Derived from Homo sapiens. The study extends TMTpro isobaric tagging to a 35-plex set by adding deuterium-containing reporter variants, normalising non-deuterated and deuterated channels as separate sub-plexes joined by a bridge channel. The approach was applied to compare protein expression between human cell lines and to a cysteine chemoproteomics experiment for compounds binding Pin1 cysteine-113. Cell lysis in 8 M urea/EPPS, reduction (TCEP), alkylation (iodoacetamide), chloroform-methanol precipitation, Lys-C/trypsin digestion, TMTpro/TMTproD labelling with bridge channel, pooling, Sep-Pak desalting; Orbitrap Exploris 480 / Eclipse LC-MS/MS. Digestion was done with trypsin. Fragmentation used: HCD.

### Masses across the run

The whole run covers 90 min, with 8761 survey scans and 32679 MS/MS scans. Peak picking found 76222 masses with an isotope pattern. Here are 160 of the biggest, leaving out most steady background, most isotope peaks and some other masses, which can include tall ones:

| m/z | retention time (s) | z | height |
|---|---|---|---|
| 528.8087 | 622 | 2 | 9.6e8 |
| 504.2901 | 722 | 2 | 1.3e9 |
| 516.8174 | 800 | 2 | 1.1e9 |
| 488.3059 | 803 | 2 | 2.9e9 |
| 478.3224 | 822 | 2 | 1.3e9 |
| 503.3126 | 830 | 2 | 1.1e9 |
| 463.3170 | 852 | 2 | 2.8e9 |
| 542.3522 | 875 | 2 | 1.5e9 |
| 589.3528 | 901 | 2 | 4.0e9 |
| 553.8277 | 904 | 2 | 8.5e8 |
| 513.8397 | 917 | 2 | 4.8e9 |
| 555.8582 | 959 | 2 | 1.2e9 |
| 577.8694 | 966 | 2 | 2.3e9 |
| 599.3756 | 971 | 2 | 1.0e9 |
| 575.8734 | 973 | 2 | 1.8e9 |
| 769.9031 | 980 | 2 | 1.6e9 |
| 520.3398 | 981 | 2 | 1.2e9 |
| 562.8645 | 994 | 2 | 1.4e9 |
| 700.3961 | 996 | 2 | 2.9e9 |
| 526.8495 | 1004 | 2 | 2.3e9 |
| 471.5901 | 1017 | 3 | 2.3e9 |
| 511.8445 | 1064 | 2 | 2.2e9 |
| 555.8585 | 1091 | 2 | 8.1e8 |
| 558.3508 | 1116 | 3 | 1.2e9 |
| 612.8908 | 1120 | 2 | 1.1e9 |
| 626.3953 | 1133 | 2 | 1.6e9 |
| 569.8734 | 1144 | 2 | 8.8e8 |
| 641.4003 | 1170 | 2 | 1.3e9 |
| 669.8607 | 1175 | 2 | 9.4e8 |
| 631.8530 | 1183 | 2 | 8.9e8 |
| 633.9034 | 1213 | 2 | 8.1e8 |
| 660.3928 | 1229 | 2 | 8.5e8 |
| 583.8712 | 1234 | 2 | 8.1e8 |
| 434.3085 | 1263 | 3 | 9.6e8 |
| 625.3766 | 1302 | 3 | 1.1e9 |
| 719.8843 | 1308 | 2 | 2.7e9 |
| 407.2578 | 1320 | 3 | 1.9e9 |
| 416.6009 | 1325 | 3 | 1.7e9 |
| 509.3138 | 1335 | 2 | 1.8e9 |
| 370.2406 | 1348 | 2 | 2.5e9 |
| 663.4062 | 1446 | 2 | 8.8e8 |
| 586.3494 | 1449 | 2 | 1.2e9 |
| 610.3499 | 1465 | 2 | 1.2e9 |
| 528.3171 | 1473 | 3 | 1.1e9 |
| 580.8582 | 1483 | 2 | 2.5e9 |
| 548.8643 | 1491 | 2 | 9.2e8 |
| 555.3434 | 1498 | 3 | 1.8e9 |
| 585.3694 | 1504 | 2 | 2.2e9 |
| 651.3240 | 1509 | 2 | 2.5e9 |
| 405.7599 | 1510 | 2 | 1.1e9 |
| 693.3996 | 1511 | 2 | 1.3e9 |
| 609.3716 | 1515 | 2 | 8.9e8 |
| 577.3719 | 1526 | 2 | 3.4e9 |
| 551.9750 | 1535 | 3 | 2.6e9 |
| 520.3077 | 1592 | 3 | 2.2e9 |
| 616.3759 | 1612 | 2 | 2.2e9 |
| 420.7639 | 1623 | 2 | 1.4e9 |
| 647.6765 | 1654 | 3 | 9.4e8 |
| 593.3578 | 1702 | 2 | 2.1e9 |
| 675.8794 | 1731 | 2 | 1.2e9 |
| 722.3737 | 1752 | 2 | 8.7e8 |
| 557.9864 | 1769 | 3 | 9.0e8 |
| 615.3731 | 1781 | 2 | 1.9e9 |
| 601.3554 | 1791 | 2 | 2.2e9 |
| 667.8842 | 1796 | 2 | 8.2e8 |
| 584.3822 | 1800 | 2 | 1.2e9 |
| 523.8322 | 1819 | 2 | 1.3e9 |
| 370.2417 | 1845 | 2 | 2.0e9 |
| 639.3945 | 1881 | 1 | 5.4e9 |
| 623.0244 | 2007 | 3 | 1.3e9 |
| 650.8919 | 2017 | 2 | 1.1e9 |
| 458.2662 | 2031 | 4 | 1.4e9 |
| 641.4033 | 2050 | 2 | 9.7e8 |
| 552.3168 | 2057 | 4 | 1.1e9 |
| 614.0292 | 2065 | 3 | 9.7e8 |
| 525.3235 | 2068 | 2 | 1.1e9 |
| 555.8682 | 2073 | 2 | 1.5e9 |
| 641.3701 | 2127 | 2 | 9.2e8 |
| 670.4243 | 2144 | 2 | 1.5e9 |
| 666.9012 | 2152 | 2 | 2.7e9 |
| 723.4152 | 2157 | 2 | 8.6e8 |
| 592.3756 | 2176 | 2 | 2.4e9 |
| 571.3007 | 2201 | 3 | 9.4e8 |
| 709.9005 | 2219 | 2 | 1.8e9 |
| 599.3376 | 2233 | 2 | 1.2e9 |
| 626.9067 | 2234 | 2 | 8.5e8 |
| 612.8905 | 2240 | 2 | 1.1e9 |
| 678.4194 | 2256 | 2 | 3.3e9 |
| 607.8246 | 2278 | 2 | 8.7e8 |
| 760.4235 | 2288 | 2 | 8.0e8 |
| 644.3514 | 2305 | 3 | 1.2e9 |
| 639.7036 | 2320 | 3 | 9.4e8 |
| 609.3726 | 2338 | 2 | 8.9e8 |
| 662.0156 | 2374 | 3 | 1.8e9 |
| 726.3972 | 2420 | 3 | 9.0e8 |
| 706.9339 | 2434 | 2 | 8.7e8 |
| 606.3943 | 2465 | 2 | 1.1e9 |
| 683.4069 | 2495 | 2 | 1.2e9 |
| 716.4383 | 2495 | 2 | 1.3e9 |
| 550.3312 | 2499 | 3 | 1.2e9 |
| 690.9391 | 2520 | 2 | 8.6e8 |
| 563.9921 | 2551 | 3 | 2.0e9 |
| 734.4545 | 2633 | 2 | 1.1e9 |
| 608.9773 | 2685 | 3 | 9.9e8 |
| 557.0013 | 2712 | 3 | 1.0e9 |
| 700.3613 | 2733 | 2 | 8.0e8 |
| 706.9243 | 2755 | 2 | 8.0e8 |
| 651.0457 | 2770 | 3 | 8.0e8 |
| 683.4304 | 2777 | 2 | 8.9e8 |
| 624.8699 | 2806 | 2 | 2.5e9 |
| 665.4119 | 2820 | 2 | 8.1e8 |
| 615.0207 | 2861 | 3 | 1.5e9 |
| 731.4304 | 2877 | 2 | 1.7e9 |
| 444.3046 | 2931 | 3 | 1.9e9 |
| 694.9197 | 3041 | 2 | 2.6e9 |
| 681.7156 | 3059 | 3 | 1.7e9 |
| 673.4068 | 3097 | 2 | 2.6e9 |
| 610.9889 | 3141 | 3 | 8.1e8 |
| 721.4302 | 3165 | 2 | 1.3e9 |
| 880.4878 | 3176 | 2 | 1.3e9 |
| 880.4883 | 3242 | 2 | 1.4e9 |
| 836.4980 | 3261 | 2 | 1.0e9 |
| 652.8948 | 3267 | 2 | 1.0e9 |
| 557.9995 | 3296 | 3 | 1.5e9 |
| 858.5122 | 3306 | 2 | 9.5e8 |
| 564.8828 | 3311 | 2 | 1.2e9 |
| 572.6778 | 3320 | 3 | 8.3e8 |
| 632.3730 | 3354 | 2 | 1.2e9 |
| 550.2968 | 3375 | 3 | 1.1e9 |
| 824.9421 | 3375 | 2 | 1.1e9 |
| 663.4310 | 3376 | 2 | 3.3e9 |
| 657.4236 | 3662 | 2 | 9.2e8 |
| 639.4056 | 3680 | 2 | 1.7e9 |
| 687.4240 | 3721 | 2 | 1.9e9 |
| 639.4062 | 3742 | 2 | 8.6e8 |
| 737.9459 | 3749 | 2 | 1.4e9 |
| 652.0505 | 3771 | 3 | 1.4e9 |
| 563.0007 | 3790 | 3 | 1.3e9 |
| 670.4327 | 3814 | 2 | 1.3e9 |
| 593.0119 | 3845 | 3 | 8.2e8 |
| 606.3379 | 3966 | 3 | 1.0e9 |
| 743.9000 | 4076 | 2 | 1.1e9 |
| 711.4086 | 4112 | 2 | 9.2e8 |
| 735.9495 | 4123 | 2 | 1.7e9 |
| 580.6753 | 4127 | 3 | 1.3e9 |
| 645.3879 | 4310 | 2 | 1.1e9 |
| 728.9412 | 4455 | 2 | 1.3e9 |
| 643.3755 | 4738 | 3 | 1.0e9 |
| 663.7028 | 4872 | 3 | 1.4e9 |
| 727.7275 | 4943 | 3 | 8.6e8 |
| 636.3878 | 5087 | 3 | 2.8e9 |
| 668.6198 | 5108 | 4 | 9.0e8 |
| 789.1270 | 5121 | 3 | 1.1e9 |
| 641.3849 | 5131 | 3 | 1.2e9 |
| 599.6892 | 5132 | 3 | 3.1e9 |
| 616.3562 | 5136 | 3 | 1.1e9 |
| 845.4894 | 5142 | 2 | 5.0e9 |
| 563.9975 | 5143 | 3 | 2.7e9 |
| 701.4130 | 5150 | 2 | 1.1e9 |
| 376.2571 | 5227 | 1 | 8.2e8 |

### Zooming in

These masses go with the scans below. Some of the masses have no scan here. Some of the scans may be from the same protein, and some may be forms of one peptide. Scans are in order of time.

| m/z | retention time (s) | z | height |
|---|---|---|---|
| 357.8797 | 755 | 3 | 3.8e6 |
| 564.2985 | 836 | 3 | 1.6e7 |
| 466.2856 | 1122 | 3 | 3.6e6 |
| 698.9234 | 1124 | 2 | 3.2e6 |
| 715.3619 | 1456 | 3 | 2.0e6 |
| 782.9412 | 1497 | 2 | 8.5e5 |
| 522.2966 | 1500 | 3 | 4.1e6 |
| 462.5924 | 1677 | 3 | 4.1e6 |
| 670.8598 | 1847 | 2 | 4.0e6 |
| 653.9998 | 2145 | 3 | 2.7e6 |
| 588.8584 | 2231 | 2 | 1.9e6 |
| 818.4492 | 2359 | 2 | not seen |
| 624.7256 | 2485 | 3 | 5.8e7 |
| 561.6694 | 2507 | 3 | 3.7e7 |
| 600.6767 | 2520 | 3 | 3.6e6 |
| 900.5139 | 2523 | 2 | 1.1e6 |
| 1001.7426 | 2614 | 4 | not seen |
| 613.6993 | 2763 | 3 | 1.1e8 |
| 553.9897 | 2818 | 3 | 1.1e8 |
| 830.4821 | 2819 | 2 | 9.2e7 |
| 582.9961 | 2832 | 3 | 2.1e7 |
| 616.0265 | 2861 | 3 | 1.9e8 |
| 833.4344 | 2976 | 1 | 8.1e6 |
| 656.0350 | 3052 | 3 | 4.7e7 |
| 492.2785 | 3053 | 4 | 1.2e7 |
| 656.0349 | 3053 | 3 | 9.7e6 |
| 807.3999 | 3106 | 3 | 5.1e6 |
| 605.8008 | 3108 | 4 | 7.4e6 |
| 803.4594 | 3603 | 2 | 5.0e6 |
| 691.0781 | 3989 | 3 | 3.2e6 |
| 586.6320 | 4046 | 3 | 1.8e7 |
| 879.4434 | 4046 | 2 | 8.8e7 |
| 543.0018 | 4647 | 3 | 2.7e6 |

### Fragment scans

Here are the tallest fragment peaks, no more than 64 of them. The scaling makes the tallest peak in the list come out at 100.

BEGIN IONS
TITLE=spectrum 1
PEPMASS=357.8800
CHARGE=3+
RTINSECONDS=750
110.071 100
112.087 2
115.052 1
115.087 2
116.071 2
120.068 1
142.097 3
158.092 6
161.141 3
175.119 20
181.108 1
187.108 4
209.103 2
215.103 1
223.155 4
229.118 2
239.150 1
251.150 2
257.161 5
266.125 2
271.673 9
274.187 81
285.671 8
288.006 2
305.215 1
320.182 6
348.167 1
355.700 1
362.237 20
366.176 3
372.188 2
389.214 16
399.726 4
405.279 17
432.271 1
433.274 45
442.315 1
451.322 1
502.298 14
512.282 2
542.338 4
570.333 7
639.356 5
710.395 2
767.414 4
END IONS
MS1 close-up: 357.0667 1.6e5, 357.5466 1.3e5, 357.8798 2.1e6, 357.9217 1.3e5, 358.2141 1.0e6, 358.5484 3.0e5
ID: [TMTpro]-GAHIDVR
Reliability: almost certain
Not ruled out: none close
From: Ankyrin repeat domain-containing protein 17 (ANKRD17, O75179) (or a close relative)
Identified fragments:
110.071 Imm-H
274.187 y2
433.274 b2
362.237 b1
175.119 y1
405.279 a2
389.214 y3
502.298 y4
285.671 b3^2
570.333 b3
320.182 y5^2
158.092 y1-NH3
257.161 y2-NH3
639.356 y5
187.108 int(DV-CO)
399.726 b5^2
542.338 a3
223.155 int(HI-CO)
366.176 int(HID)
209.103 int(AH)
372.188 y3-NH3
710.395 y6
112.087 Imm-R-NH3
229.118 int(ID)
251.150 int(HI)
305.215 cleaved tag
215.103 int(DV)
181.108 int(AH-CO)
355.700 y6^2

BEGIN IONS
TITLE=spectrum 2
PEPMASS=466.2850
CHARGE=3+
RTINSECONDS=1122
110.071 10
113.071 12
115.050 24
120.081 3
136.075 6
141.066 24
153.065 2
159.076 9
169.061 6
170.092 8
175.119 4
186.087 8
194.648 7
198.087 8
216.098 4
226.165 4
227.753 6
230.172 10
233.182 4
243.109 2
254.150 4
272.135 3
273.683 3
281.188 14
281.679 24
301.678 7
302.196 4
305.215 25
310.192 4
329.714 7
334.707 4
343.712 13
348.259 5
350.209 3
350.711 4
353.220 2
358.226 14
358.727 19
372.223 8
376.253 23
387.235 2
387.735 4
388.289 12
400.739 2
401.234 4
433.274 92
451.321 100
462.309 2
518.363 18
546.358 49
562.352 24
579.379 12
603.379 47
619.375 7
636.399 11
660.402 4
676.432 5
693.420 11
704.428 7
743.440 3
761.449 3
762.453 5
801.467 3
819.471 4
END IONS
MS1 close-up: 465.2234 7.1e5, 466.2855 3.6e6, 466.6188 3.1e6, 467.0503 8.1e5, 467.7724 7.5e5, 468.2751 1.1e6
ID: [TMTpro]-AGLGTGGQK[TMTpro]
Reliability: almost certain
Not ruled out: none close
From: Zinc finger protein 687 (ZNF687, Q8N1G0)
Identified fragments:
451.321 y1
433.274 b2
546.358 b3
603.379 b4
305.215 cleaved tag
115.050 int(GG)
562.352 y2-NH3
141.066 int(GT-H2O)
281.679 y2-NH3^2
376.253 b1
518.363 a3
579.379 y2
693.420 y4
636.399 y3
159.076 int(GT)
186.087 int(GQ)
198.087 int(GTG-H2O)
704.428 b5
619.375 y3-NH3
348.259 a1
676.432 a5
216.098 int(GTG)
226.165 y1^2
310.192 y3-NH3^2
761.449 b6
743.440 b6-H2O
243.109 int(GGQ)

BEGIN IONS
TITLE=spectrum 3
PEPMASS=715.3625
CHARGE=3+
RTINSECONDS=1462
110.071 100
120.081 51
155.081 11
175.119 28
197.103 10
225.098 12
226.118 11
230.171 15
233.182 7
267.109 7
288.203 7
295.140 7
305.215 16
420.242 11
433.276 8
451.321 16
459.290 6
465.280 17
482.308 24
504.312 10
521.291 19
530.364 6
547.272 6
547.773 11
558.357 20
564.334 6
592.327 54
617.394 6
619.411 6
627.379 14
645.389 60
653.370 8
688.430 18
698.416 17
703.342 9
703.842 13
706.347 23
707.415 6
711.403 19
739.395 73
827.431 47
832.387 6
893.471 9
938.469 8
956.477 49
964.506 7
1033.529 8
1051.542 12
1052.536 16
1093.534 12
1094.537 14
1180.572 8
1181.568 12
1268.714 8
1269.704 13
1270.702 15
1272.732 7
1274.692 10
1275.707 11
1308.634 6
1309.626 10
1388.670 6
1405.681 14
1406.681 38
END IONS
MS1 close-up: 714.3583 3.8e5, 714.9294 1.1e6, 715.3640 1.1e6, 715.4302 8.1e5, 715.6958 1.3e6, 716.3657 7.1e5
ID: [TMTpro]-DTAFPGASHESSGNPPLR
Reliability: almost certain
Not ruled out: none close
From: Rho-related BTB domain-containing protein 3 (RHOBTB3, O94955)
Identified fragments:
110.071 Imm-H
739.395 b4
592.327 b3
120.081 Imm-F
956.477 y9
827.431 y8
175.119 y1
482.308 y4
711.403 a4
521.291 b2
465.280 y4-NH3
1052.536 b8+i
305.215 cleaved tag
1405.681 y14
1094.537 y10+i
703.842 y14^2+i
1051.542 b8
1093.534 y10
1181.568 y11+i
225.098 int(SH)
420.242 b1
155.081 int(PG)
226.118 int(PGA)
197.103 int(SH-CO)
893.471 b6
703.342 y14^2
1033.529 b8-H2O
1180.572 y11
653.370 y6
938.469 y9-H2O
964.506 b7
267.109 int(HE)
288.203 y2
1308.634 y13
1388.670 y14-NH3
547.272 y10^2
564.334 a3

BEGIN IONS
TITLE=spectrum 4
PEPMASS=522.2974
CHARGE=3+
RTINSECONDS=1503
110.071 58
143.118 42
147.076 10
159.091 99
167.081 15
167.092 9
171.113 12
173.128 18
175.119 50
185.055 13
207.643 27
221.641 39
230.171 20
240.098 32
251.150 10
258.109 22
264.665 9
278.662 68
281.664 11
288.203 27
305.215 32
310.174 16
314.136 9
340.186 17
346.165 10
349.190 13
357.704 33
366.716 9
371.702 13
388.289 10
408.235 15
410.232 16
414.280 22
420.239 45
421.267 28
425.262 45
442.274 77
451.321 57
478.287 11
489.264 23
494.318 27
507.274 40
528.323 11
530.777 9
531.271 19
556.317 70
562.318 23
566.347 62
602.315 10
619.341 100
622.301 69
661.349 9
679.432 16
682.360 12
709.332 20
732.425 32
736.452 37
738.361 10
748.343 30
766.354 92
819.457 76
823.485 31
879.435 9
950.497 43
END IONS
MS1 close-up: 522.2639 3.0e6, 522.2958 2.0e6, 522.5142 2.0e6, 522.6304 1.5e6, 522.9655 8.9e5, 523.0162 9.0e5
ID: [TMTpro]-HNWSGLDK[TMTpro]
Reliability: almost certain
Not ruled out: none close
From: GATOR2 complex protein MIOS (MIOS, Q9NXC5)
Identified fragments:
159.091 Imm-W
442.274 b1
556.317 b2
278.662 b2^2
566.347 y2
110.071 Imm-H
451.321 y1
221.641 b1^2
736.452 y4
305.215 cleaved tag
823.485 y5
414.280 a1
679.432 y3
371.702 b3^2
528.323 a2

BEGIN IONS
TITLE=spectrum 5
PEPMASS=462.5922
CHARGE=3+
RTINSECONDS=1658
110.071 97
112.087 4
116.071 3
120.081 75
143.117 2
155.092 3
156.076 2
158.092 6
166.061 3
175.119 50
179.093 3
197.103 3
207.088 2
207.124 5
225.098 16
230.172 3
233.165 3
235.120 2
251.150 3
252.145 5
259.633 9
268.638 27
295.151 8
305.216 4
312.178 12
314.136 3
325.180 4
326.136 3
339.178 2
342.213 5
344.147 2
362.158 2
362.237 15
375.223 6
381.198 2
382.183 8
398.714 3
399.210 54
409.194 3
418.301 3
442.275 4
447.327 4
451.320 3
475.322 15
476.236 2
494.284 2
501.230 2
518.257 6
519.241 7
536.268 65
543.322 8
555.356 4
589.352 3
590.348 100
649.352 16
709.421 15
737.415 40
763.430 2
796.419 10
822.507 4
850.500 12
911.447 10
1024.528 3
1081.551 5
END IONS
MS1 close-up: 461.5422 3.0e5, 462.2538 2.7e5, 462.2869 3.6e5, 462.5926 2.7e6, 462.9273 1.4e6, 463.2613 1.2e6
ID: [TMTpro]-GLDFLHSHR
Reliability: almost certain
Not ruled out: none close
From: Cyclin-dependent kinase 6 (CDK6, Q00534)
Identified fragments:
590.348 b3
110.071 Imm-H
120.081 Imm-F
536.268 y4
399.210 y3
175.119 y1
737.415 b4
268.638 y4^2
649.352 y5
225.098 int(HS)
475.322 b2
709.421 a4
362.237 b1
312.178 y2
850.500 b5
796.419 y6
911.447 y7
259.633 y4-H2O^2
382.183 y3-NH3
295.151 y2-NH3
519.241 y4-NH3
518.257 y4-H2O
158.092 y1-NH3
305.216 cleaved tag
822.507 a5
325.180 y5^2
447.327 a2
112.087 Imm-R-NH3
251.150 int(LH)
1024.528 y8
197.103 int(HS-CO)
398.714 y6^2
207.088 int(HS-H2O)
381.198 y3-H2O
344.147 int(HSH-H2O)
494.284 b6^2
362.158 int(HSH)

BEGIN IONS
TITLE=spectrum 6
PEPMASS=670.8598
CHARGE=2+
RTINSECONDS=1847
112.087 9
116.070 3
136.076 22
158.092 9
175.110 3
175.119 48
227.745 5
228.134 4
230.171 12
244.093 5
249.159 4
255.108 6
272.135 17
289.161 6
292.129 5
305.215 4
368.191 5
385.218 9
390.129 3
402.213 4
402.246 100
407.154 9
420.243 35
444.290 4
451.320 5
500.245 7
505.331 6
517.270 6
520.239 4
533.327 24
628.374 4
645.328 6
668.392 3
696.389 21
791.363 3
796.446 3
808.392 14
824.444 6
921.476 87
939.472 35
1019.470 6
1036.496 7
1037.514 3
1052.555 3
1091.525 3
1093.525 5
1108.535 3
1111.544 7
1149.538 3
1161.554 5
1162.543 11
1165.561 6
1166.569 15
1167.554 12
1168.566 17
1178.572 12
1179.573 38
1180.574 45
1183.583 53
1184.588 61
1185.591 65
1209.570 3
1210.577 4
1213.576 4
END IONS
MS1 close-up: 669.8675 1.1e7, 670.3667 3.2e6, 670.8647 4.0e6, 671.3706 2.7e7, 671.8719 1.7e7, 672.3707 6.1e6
ID: [TMTpro]-DIYQDLNR
Reliability: almost certain
Not ruled out: none close
From: DNA mismatch repair protein Msh2 (MSH2, P43246)
Identified fragments:
402.246 y3
921.476 y7
175.119 y1
939.472 b5
420.243 b1
533.327 b2
136.076 Imm-Y
696.389 b3
272.135 y2-NH3
808.392 y6
112.087 Imm-R-NH3
158.092 y1-NH3
385.218 y3-NH3
407.154 int(YQD)
500.245 y4-NH3
505.331 a2
517.270 y4
645.328 y5
824.444 b4
289.161 y2
244.093 int(QD)
292.129 int(YQ)
305.215 cleaved tag
520.239 int(IYQD)
228.134 int(LN)
1052.555 b6
796.446 a4
791.363 y6-NH3
668.392 a3

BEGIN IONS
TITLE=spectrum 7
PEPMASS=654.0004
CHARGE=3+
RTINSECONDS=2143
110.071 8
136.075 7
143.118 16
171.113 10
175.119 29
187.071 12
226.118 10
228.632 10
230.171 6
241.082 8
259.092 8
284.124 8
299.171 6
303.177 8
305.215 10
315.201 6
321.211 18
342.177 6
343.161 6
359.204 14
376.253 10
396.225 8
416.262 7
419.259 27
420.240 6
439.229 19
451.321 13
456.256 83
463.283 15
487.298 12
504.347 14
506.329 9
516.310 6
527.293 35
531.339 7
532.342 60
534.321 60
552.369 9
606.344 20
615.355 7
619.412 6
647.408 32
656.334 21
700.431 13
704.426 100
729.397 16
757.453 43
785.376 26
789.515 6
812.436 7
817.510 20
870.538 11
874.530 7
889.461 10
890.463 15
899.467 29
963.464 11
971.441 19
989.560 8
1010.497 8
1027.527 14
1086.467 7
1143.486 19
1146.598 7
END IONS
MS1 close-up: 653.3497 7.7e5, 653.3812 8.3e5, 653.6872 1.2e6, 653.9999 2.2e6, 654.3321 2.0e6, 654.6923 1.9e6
ID: [TMTpro]-ASALGLGDGEEEAPPSR
Reliability: almost certain
Not ruled out: none close
From: Zinc finger protein 687 (ZNF687, Q8N1G0)
Identified fragments:
704.426 b5
456.256 y4
534.321 b3
527.293 y5
647.408 b4
175.119 y1
785.376 y7
656.334 y6
817.510 b6
971.441 y9
439.229 y4-NH3
1143.486 y11
143.118 int(LG-CO)
463.283 b2
359.204 y3
187.071 int(GE)
228.632 y4^2
171.113 int(LG)
376.253 b1
305.215 cleaved tag
506.329 a3
989.560 b8
241.082 int(EE-H2O)
259.092 int(EE)
1086.467 y10
874.530 b7
789.515 a6
516.310 b3-H2O
619.412 a4
343.161 int(GLGD)
342.177 y3-NH3

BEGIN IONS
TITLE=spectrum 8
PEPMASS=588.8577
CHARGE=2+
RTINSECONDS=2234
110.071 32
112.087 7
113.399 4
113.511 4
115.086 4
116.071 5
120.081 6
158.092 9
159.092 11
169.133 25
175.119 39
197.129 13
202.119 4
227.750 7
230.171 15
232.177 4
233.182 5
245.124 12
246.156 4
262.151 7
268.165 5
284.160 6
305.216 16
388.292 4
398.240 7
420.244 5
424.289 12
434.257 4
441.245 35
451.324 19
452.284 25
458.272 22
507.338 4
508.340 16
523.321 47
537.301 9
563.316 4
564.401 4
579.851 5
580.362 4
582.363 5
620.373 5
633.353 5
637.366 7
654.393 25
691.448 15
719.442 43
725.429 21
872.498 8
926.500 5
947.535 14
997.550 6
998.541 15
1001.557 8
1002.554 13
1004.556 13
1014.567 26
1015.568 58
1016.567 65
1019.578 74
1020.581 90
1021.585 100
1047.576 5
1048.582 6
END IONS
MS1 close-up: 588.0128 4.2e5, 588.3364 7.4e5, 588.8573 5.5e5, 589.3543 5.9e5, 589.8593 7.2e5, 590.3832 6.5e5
ID: [TMTpro]-FAPVPVSR
Reliability: almost certain
Not ruled out: none close
From: Protein TALPID3 (KIAA0586, Q9BVV6)
Identified fragments:
523.321 b2
719.442 b4
175.119 y1
441.245 y4-NH3
452.284 b1
654.393 y6
458.272 y4
725.429 y7
305.216 cleaved tag
691.448 a4
245.124 y2-NH3
424.289 a1
158.092 y1-NH3
262.151 y2
112.087 Imm-R-NH3
637.366 y6-NH3
120.081 Imm-F
284.160 int(PVS)
620.373 b3
268.165 int(APV)
579.851 precursor-H2O^2

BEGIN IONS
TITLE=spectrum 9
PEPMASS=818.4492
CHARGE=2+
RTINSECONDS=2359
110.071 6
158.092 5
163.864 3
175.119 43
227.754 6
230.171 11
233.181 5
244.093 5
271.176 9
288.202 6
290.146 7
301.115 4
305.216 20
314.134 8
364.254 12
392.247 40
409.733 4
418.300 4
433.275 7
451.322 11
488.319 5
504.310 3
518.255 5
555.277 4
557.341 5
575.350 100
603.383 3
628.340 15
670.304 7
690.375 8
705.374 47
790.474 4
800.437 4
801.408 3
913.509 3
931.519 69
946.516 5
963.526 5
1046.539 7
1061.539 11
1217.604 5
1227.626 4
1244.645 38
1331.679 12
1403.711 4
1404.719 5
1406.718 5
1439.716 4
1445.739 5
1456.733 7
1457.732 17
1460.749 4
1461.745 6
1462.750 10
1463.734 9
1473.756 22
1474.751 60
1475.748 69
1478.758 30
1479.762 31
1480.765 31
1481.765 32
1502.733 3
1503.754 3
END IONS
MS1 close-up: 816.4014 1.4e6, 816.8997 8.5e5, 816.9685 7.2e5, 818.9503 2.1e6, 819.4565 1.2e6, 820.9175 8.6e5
ID: [TMTpro]-SPTDIQDSSIIR
Reliability: almost certain
Not ruled out: none close
From: Rho-related BTB domain-containing protein 3 (RHOBTB3, O94955)
Identified fragments:
575.350 y5
931.519 y8
705.374 b4
175.119 y1
392.247 b1
1244.645 y11
305.216 cleaved tag
364.254 a1
1331.679 b10-NH3
1061.539 b7
271.176 y2-NH3
690.375 y6
314.134 int(PTD)
1046.539 y9
670.304 int(PTDIQD)
288.202 y2
488.319 y4
1217.604 b9-H2O
557.341 y5-H2O
158.092 y1-NH3
946.516 b6
244.093 int(QD)
555.277 int(PTDIQ)
800.437 b5-H2O
1227.626 y11-NH3
801.408 y7-NH3
913.509 y8-H2O

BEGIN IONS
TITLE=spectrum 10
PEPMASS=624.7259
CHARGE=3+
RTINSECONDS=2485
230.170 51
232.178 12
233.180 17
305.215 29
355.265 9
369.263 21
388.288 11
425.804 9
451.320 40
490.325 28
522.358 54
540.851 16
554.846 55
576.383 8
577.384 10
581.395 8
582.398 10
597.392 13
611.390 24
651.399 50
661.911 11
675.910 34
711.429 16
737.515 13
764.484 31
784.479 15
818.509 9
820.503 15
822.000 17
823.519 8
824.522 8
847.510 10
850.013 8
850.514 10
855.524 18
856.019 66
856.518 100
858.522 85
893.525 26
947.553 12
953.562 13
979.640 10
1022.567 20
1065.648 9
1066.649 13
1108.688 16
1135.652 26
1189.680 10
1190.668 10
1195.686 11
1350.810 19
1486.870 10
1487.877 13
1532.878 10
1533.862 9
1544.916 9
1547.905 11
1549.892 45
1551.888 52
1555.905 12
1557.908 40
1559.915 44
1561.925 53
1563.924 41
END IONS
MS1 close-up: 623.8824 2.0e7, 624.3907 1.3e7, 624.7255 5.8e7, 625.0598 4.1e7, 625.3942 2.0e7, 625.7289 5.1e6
ID: [TMTpro]-K[TMTpro]LEEIEAK[TMTpro]
Reliability: almost certain
Not ruled out: none close
From: Ankyrin repeat domain-containing protein 17 (ANKRD17, O75179)
Identified fragments:
554.846 b4^2
522.358 y2
651.399 y3
451.320 y1
675.910 b6^2
764.484 y4
305.215 cleaved tag
490.325 b3^2
893.525 y5
1135.652 y7
611.390 b5^2
369.263 b1^2
1022.567 y6
1350.810 b6
1108.688 b4
711.429 b7^2
737.515 b1
979.640 b3
425.804 b2^2

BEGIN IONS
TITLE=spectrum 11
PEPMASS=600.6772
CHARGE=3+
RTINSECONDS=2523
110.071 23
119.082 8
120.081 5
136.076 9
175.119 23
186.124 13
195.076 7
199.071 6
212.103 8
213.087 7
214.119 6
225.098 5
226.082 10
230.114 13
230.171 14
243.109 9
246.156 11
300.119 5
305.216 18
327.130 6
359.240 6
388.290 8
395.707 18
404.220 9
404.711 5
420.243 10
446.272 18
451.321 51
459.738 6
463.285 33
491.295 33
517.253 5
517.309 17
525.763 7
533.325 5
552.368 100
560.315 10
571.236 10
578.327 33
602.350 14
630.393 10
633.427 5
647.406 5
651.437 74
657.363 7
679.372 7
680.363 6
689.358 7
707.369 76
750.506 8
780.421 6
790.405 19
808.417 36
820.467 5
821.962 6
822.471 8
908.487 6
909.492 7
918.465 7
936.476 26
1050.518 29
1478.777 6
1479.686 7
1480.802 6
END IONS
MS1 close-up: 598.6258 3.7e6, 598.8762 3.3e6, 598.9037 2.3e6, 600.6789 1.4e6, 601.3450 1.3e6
ID: [TMTpro]-WSETQNVVTK[TMTpro]
Reliability: almost certain
Not ruled out: none close
From: Coiled-coil domain-containing protein 43 (CCDC43, Q96MW1)
Identified fragments:
552.368 y2
707.369 b3
651.437 y3
451.321 y1
808.417 b4
491.295 b1
578.327 b2
1050.518 b6
936.476 b5
790.405 b4-H2O
305.216 cleaved tag
230.114 int(TQ)
186.124 int(NV-CO)
560.315 b2-H2O
243.109 int(QN)
212.103 int(TQ-H2O)
750.506 y4
689.358 b3-H2O
918.465 b5-H2O
679.372 a3
780.421 a4
908.487 a5
214.119 int(NV)
633.427 y3-H2O

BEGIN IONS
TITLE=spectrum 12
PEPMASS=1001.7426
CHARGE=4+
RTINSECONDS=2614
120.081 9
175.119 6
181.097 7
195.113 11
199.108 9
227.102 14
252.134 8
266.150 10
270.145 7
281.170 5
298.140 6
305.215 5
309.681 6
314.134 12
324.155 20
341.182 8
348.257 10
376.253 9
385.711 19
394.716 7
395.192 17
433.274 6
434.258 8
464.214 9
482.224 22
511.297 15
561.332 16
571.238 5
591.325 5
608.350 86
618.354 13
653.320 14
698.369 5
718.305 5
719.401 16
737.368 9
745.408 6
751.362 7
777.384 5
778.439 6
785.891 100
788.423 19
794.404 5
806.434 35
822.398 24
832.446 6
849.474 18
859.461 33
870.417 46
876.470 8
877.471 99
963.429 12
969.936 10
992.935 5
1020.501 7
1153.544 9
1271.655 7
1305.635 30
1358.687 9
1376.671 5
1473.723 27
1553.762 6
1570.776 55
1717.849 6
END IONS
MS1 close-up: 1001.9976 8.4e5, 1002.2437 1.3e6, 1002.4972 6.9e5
ID: [TMTpro]-AGQGTSAPPEASPTAAPESSTSFPPAPTSGMSHPPPAAR
Reliability: almost certain
Not ruled out: none close
From: UV excision repair protein RAD23 homolog A (RAD23A, P54725)
Identified fragments:
785.891 y16^2
877.471 b7
608.350 y6
1570.776 y16
806.434 b6
859.461 b7-H2O
1305.635 y13
1473.723 y15
482.224 int(PPEAS)
324.155 int(PPE)
788.423 b6-H2O
849.474 a7
395.192 int(APPE)
561.332 b3
719.401 b5
511.297 y5
227.102 int(PE)
653.320 y13^2
618.354 b4
314.134 int(PES)
195.113 int(PP)
266.150 int(APP)
348.257 a1
120.081 Imm-F
199.108 int(PT)
1358.687 b12
376.253 b1
737.368 y15^2
1153.544 y23^2
252.134 int(PTA-H2O)
341.182 int(PTAA)
270.145 int(PTA)
1271.655 b11
1020.501 y10
181.097 int(PT-H2O)
745.408 y7
1717.849 y17
175.119 y1
832.446 y8
433.274 b2
778.439 a6
1553.762 y16-NH3
298.140 int(PEA)
591.325 y6-NH3
305.215 cleaved tag
777.384 y16-NH3^2
1376.671 y14

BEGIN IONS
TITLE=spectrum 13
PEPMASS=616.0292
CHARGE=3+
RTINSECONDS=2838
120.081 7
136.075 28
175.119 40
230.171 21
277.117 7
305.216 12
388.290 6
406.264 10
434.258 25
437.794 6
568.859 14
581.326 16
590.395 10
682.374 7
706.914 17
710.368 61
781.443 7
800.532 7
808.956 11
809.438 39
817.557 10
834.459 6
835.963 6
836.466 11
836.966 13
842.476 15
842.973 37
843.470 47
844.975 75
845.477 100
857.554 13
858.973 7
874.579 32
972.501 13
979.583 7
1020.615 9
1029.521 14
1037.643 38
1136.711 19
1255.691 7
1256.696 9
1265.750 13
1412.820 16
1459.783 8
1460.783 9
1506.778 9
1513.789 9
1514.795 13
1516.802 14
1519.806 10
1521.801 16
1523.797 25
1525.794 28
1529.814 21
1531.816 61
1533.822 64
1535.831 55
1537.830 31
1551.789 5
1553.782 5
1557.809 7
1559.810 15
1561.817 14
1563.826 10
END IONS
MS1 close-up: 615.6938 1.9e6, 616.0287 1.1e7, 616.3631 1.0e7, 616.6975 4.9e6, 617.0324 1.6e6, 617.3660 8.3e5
ID: [TMTpro]-EFEVYGPIK[TMTpro]R
Reliability: almost certain
Not ruled out: none close
From: U1 small nuclear ribonucleoprotein 70 kDa (SNRNP70, P08621)
Identified fragments:
710.368 b3
175.119 y1
809.438 b4
1037.643 y6
874.579 y5
136.075 Imm-Y
434.258 b1
1136.711 y7
706.914 y9^2
581.326 b2
1412.820 y9
1029.521 b6
568.859 y7^2
1265.750 y8
857.554 y5-NH3
972.501 b5
305.216 cleaved tag
590.395 y2-NH3
817.557 y4
406.264 a1
1020.615 y6-NH3
682.374 a3
781.443 a4
800.532 y4-NH3
120.081 Imm-F
437.794 y5^2

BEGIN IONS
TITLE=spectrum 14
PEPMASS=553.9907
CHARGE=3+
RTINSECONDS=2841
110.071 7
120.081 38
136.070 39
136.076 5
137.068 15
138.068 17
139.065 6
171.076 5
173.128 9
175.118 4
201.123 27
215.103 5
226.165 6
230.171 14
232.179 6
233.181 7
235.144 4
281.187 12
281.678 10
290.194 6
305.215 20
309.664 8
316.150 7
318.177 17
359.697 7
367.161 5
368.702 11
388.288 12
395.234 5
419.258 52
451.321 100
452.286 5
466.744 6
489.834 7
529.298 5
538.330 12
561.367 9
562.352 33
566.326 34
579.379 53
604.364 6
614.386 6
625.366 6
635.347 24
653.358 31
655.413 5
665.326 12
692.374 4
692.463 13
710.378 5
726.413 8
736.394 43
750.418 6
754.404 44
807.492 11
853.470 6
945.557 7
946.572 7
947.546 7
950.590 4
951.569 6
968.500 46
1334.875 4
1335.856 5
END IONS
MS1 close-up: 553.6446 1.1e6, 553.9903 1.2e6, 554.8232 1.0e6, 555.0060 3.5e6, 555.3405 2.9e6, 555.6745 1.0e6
ID: [TMTpro]-NFSTVDIQK[TMTpro]
Reliability: almost certain
Not ruled out: none close
From: DNA mismatch repair protein Msh2 (MSH2, P43246)
Identified fragments:
451.321 y1
579.379 y2
419.258 b1
968.500 b6
754.404 b4
736.394 b4-H2O
120.081 Imm-F
566.326 b2
562.352 y2-NH3
653.358 b3
201.123 int(TV)
635.347 b3-H2O
305.215 cleaved tag
692.463 y3
538.330 a2
807.492 y4
281.678 y2-NH3^2
173.128 int(TV-CO)
561.367 y2-H2O
726.413 a4
316.150 int(TVD)
853.470 b5
625.366 a3
226.165 y1^2
290.194 y2^2
215.103 int(VD)

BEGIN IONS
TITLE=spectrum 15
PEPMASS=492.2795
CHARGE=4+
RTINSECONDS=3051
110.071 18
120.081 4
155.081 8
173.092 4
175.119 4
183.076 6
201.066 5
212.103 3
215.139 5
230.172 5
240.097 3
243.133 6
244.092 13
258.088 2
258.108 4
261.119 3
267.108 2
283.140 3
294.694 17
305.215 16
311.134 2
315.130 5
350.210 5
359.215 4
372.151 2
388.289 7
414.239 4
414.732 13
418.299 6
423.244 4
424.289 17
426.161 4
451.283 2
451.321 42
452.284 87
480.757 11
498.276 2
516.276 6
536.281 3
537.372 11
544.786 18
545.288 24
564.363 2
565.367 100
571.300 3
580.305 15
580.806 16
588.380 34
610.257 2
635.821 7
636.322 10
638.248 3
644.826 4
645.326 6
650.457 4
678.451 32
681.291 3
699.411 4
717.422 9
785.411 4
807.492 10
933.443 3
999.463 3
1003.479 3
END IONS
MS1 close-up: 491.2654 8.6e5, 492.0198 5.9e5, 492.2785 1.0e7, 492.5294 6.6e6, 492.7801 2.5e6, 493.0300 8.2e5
ID: [TMTpro]-FLLEAGADQEHK[TMTpro]
Reliability: almost certain
Not ruled out: none close
From: Ankyrin repeat domain-containing protein 17 (ANKRD17, O75179) (or a close relative)
Identified fragments:
565.367 b2
452.284 b1
451.321 y1
588.380 y2
678.451 b3
545.288 y7^2+i
544.786 y7^2
110.071 Imm-H
294.694 y2^2
424.289 a1
305.215 cleaved tag
580.806 y8^2+i
580.305 y8^2
244.092 int(DQ)
414.732 y4-NH3^2
537.372 a2
480.757 y5^2
807.492 b4
636.322 y9-H2O^2+i
717.422 y3
635.821 y9-H2O^2
645.326 y9^2+i
516.276 y6^2
243.133 int(LE)
215.139 int(LE-CO)
350.210 y3-H2O^2
315.130 int(ADQ)
644.826 y9^2
650.457 a3
414.239 y4-H2O^2
120.081 Imm-F
699.411 y3-H2O
258.108 int(QE)
423.244 y4^2
359.215 y3^2
571.300 y8-H2O^2
240.097 int(QE-H2O)
267.108 int(EH)
372.151 int(GADQ)

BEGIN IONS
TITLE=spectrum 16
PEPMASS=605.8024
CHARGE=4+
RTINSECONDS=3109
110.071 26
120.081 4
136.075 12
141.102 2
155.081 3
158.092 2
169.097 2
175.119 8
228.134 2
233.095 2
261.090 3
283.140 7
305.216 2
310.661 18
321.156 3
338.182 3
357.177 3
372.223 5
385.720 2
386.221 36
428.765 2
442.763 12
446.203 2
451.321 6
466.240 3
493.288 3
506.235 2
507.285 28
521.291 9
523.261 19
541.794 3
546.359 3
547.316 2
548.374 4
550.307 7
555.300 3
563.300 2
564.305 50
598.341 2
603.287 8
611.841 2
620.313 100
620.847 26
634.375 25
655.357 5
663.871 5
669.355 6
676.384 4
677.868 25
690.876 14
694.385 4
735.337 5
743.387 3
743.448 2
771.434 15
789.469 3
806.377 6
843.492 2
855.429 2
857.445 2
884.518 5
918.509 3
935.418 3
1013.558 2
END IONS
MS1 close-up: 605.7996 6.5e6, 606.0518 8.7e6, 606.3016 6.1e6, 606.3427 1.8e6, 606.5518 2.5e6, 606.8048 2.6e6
ID: [TMTpro]-SELHIENLNMEADPGQYR
Reliability: almost certain
Not ruled out: none close
From: Basigin (BSG, P35613)
Identified fragments:
620.313 y5
564.305 b7^2
386.221 b4^2
507.285 b6^2
620.847 b8^2
110.071 Imm-H
634.375 b3
677.868 b9^2
523.261 y4
310.661 y5^2
771.434 b4
442.763 b5^2
136.075 Imm-Y
521.291 b2
175.119 y1
603.287 y5-NH3
283.140 int(PGQ)
806.377 y7
669.355 b9-NH3^2
735.337 y6
884.518 b5
261.090 int(ME)
743.387 b10^2
935.418 y8
493.288 a2
338.182 y2
357.177 int(IEN)
466.240 y3
321.156 y2-NH3
155.081 int(PG)
555.300 b7-H2O^2
158.092 y1-NH3
228.134 int(NL)
1013.558 b6
233.095 int(ME-CO)
305.216 cleaved tag
611.841 b8-H2O^2
506.235 y4-NH3
446.203 int(PGQY)

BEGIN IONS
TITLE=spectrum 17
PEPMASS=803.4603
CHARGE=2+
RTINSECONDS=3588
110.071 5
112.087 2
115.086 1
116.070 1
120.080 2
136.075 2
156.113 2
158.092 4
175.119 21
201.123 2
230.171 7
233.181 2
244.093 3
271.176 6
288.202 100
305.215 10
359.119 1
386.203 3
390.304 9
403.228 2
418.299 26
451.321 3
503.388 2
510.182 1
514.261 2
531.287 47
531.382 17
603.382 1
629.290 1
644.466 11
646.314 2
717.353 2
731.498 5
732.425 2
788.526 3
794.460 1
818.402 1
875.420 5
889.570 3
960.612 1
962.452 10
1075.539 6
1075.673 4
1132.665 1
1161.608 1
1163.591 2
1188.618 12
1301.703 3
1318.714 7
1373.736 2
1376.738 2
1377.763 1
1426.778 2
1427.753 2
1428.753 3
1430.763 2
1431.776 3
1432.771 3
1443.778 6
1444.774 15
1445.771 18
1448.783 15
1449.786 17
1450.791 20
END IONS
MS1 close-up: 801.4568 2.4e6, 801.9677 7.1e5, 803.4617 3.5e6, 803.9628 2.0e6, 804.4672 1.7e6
ID: [TMTpro]-LLLSGTADGADLR
Reliability: almost certain
Not ruled out: none close
From: Ankyrin repeat domain-containing protein 17 (ANKRD17, O75179)
Identified fragments:
288.202 y2
531.287 y5
418.299 b1
175.119 y1
531.382 b2
1188.618 y12
644.466 b3
962.452 y10
305.215 cleaved tag
390.304 a1
1318.714 b11
1075.539 y11
271.176 y2-NH3
731.498 b4
875.420 y9
158.092 y1-NH3
889.570 b6
244.093 int(ADG)
788.526 b5
386.203 y3-NH3
112.087 Imm-R-NH3
646.314 y6
503.388 a2
403.228 y3
201.123 int(LS)
514.261 y5-NH3
717.353 y7
629.290 y6-NH3
359.119 int(DGAD)
818.402 y8
1132.665 b9
794.460 precursor-H2O^2
960.612 b7

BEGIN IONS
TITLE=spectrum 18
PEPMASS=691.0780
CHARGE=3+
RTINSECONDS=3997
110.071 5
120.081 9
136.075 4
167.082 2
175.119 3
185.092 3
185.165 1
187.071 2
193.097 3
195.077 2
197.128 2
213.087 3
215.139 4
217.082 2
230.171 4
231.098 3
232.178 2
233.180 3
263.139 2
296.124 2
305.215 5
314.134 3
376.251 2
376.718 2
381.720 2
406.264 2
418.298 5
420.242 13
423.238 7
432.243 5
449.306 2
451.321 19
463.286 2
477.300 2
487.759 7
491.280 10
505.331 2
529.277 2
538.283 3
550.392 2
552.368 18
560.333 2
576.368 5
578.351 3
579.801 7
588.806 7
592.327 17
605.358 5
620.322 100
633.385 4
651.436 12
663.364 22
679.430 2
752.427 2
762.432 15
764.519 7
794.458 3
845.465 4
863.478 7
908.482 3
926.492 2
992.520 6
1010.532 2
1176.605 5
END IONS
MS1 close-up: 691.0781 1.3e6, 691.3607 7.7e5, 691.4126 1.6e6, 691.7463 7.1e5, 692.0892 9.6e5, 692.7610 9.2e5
ID: [TMTpro]-LSAGETETTLLVTK[TMTpro]
Reliability: almost certain
Not ruled out: none close
From: GATOR2 complex protein MIOS (MIOS, Q9NXC5)
Identified fragments:
451.321 y1
552.368 y2
762.432 b5
651.436 y3
863.478 b6
764.519 y4
992.520 b7
305.215 cleaved tag
1176.605 b9-H2O
576.368 b3
418.298 b1
633.385 b4
845.465 b6-H2O
505.331 b2

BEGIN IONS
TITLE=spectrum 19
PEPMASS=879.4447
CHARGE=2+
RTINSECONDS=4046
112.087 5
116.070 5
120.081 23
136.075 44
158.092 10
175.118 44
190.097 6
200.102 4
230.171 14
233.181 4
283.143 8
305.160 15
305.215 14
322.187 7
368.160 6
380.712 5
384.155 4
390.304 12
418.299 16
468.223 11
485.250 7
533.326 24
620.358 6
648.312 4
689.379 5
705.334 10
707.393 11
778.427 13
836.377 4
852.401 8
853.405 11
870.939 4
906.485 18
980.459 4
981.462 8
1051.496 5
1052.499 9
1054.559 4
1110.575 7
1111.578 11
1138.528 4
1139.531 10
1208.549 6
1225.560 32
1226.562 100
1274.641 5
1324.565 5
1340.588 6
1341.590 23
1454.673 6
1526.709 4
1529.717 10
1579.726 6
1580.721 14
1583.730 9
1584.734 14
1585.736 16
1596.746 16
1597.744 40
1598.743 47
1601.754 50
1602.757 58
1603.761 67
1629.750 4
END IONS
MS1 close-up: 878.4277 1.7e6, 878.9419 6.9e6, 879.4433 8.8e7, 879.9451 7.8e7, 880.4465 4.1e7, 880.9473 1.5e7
ID: [TMTpro]-LDSSAQFGYYFR
Reliability: almost certain
Not ruled out: none close
From: DNA mismatch repair protein Msh2 (MSH2, P43246)
Identified fragments:
136.075 Imm-Y
175.118 y1
1225.560 y10
533.326 b2
120.081 Imm-F
906.485 b6
418.299 b1
305.160 y2-NH3
305.215 cleaved tag
778.427 b5
390.304 a1
707.393 b4
468.223 y3-NH3
158.092 y1-NH3
705.334 y5
852.401 y6
1110.575 b8
322.187 y2
485.250 y3
620.358 b3
1340.588 y11
368.160 int(FGY)
689.379 b4-H2O
112.087 Imm-R-NH3
1051.496 y8
384.155 int(GYY)
980.459 y7
648.312 y4
1138.528 y9

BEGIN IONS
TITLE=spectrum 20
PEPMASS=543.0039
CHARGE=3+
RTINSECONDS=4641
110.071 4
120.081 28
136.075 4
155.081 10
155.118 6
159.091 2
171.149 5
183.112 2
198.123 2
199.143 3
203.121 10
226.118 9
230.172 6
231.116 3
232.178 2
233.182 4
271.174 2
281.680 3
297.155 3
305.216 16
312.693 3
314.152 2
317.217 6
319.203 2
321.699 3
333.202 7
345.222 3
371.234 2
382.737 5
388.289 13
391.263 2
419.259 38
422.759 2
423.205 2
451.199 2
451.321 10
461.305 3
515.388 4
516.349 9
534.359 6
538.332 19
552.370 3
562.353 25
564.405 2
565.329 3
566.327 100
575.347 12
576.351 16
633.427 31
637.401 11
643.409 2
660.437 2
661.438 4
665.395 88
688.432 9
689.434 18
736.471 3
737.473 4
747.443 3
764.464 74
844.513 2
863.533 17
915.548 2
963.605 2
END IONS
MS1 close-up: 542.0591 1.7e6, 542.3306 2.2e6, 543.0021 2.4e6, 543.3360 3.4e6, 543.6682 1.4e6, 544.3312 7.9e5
ID: [TMTpro]-NFVVVMVT[Dehydrated]K[TMTpro]
Reliability: highly likely
Not ruled out: none close
From: UV excision repair protein RAD23 homolog A (RAD23A, P54725) (or a close relative)
Identified fragments:
566.327 b2
665.395 b3
764.464 b4
419.259 b1
633.427 y3
120.081 Imm-F
538.332 a2
863.533 b5
305.216 cleaved tag
637.401 a3
451.321 y1
203.121 int(VM-CO)
516.349 y2-H2O
155.118 int(VT[Dehydrated]-CO)
534.359 y2
317.217 y3^2
382.737 y4^2
171.149 int(VV-CO)
736.471 a4
199.143 int(VV)
747.443 b4-NH3
231.116 int(VM)
391.263 a1
314.152 int(MVT[Dehydrated])
183.112 int(VT[Dehydrated])

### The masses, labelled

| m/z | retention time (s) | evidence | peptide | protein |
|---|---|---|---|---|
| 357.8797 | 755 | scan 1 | [TMTpro]-GAHIDVR | ANKRD17 (or a close relative) |
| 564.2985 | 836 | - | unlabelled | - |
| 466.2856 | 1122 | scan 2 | [TMTpro]-AGLGTGGQK[TMTpro] | ZNF687 |
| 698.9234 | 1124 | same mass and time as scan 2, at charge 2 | [TMTpro]-AGLGTGGQK[TMTpro] | ZNF687 |
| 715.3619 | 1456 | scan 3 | [TMTpro]-DTAFPGASHESSGNPPLR | RHOBTB3 |
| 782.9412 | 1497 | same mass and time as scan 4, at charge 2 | [TMTpro]-HNWSGLDK[TMTpro] | MIOS |
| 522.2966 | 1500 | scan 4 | [TMTpro]-HNWSGLDK[TMTpro] | MIOS |
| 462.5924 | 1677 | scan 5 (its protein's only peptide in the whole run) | [TMTpro]-GLDFLHSHR | CDK6 (rests on one peptide) |
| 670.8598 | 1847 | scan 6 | [TMTpro]-DIYQDLNR | MSH2 |
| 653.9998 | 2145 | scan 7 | [TMTpro]-ASALGLGDGEEEAPPSR | ZNF687 |
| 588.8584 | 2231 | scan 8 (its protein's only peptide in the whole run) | [TMTpro]-FAPVPVSR | KIAA0586 (rests on one peptide) |
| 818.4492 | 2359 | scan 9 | [TMTpro]-SPTDIQDSSIIR | RHOBTB3 |
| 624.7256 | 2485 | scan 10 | [TMTpro]-K[TMTpro]LEEIEAK[TMTpro] | ANKRD17 |
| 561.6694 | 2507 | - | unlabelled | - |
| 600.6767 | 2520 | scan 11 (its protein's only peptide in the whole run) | [TMTpro]-WSETQNVVTK[TMTpro] | CCDC43 (rests on one peptide) |
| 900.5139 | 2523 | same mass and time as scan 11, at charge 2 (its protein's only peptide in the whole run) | [TMTpro]-WSETQNVVTK[TMTpro] | CCDC43 (rests on one peptide) |
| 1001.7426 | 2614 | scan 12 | [TMTpro]-AGQGTSAPPEASPTAAPESSTSFPPAPTSGMSHPPPAAR | RAD23A |
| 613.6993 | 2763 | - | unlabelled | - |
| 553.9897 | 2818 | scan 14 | [TMTpro]-NFSTVDIQK[TMTpro] | MSH2 |
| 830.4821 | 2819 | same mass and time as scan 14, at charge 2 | [TMTpro]-NFSTVDIQK[TMTpro] | MSH2 |
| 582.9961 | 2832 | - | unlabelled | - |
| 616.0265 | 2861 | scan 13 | [TMTpro]-EFEVYGPIK[TMTpro]R | SNRNP70 |
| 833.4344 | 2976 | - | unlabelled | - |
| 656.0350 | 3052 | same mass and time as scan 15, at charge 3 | [TMTpro]-FLLEAGADQEHK[TMTpro] | ANKRD17 (or a close relative) |
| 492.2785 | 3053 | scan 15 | [TMTpro]-FLLEAGADQEHK[TMTpro] | ANKRD17 (or a close relative) |
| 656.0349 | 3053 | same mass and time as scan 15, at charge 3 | [TMTpro]-FLLEAGADQEHK[TMTpro] | ANKRD17 (or a close relative) |
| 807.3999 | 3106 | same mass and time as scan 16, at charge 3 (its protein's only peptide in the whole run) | [TMTpro]-SELHIENLNMEADPGQYR | BSG (rests on one peptide) |
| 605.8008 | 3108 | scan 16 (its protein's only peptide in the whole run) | [TMTpro]-SELHIENLNMEADPGQYR | BSG (rests on one peptide) |
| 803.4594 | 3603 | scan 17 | [TMTpro]-LLLSGTADGADLR | ANKRD17 |
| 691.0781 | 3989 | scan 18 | [TMTpro]-LSAGETETTLLVTK[TMTpro] | MIOS |
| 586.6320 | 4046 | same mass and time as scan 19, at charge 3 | [TMTpro]-LDSSAQFGYYFR | MSH2 |
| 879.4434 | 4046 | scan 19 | [TMTpro]-LDSSAQFGYYFR | MSH2 |
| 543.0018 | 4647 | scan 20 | [TMTpro]-NFVVVMVT[Dehydrated]K[TMTpro] | RAD23A (or a close relative) |

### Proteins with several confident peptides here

- Scans 1, 10, 15 and 17: 4 peptides of Ankyrin repeat domain-containing protein 17 (ANKRD17, O75179). These scans cover residues 153-165, 419-430, 1343-1349 and 1498-1505 of its 2603 residues. 2 of the peptides could also come from a close relative.
- Scans 2 and 7: 2 peptides of Zinc finger protein 687 (ZNF687, Q8N1G0). These scans cover residues 456-464 and 1167-1183 of its 1237 residues.
- Scans 3 and 9: 2 peptides of Rho-related BTB domain-containing protein 3 (RHOBTB3, O94955). These scans cover residues 289-300 and 311-328 of its 611 residues.
- Scans 4 and 18: 2 peptides of GATOR2 complex protein MIOS (MIOS, Q9NXC5). These scans cover residues 163-176 and 472-479 of its 875 residues.
- Scans 6, 14 and 19: 3 peptides of DNA mismatch repair protein Msh2 (MSH2, P43246). These scans cover residues 236-243, 513-524 and 538-546 of its 934 residues.
- Scans 12 and 20: 2 peptides of UV excision repair protein RAD23 homolog A (RAD23A, P54725). These scans cover residues 70-78 and 81-119 of its 363 residues. 1 of the peptides could also come from a close relative.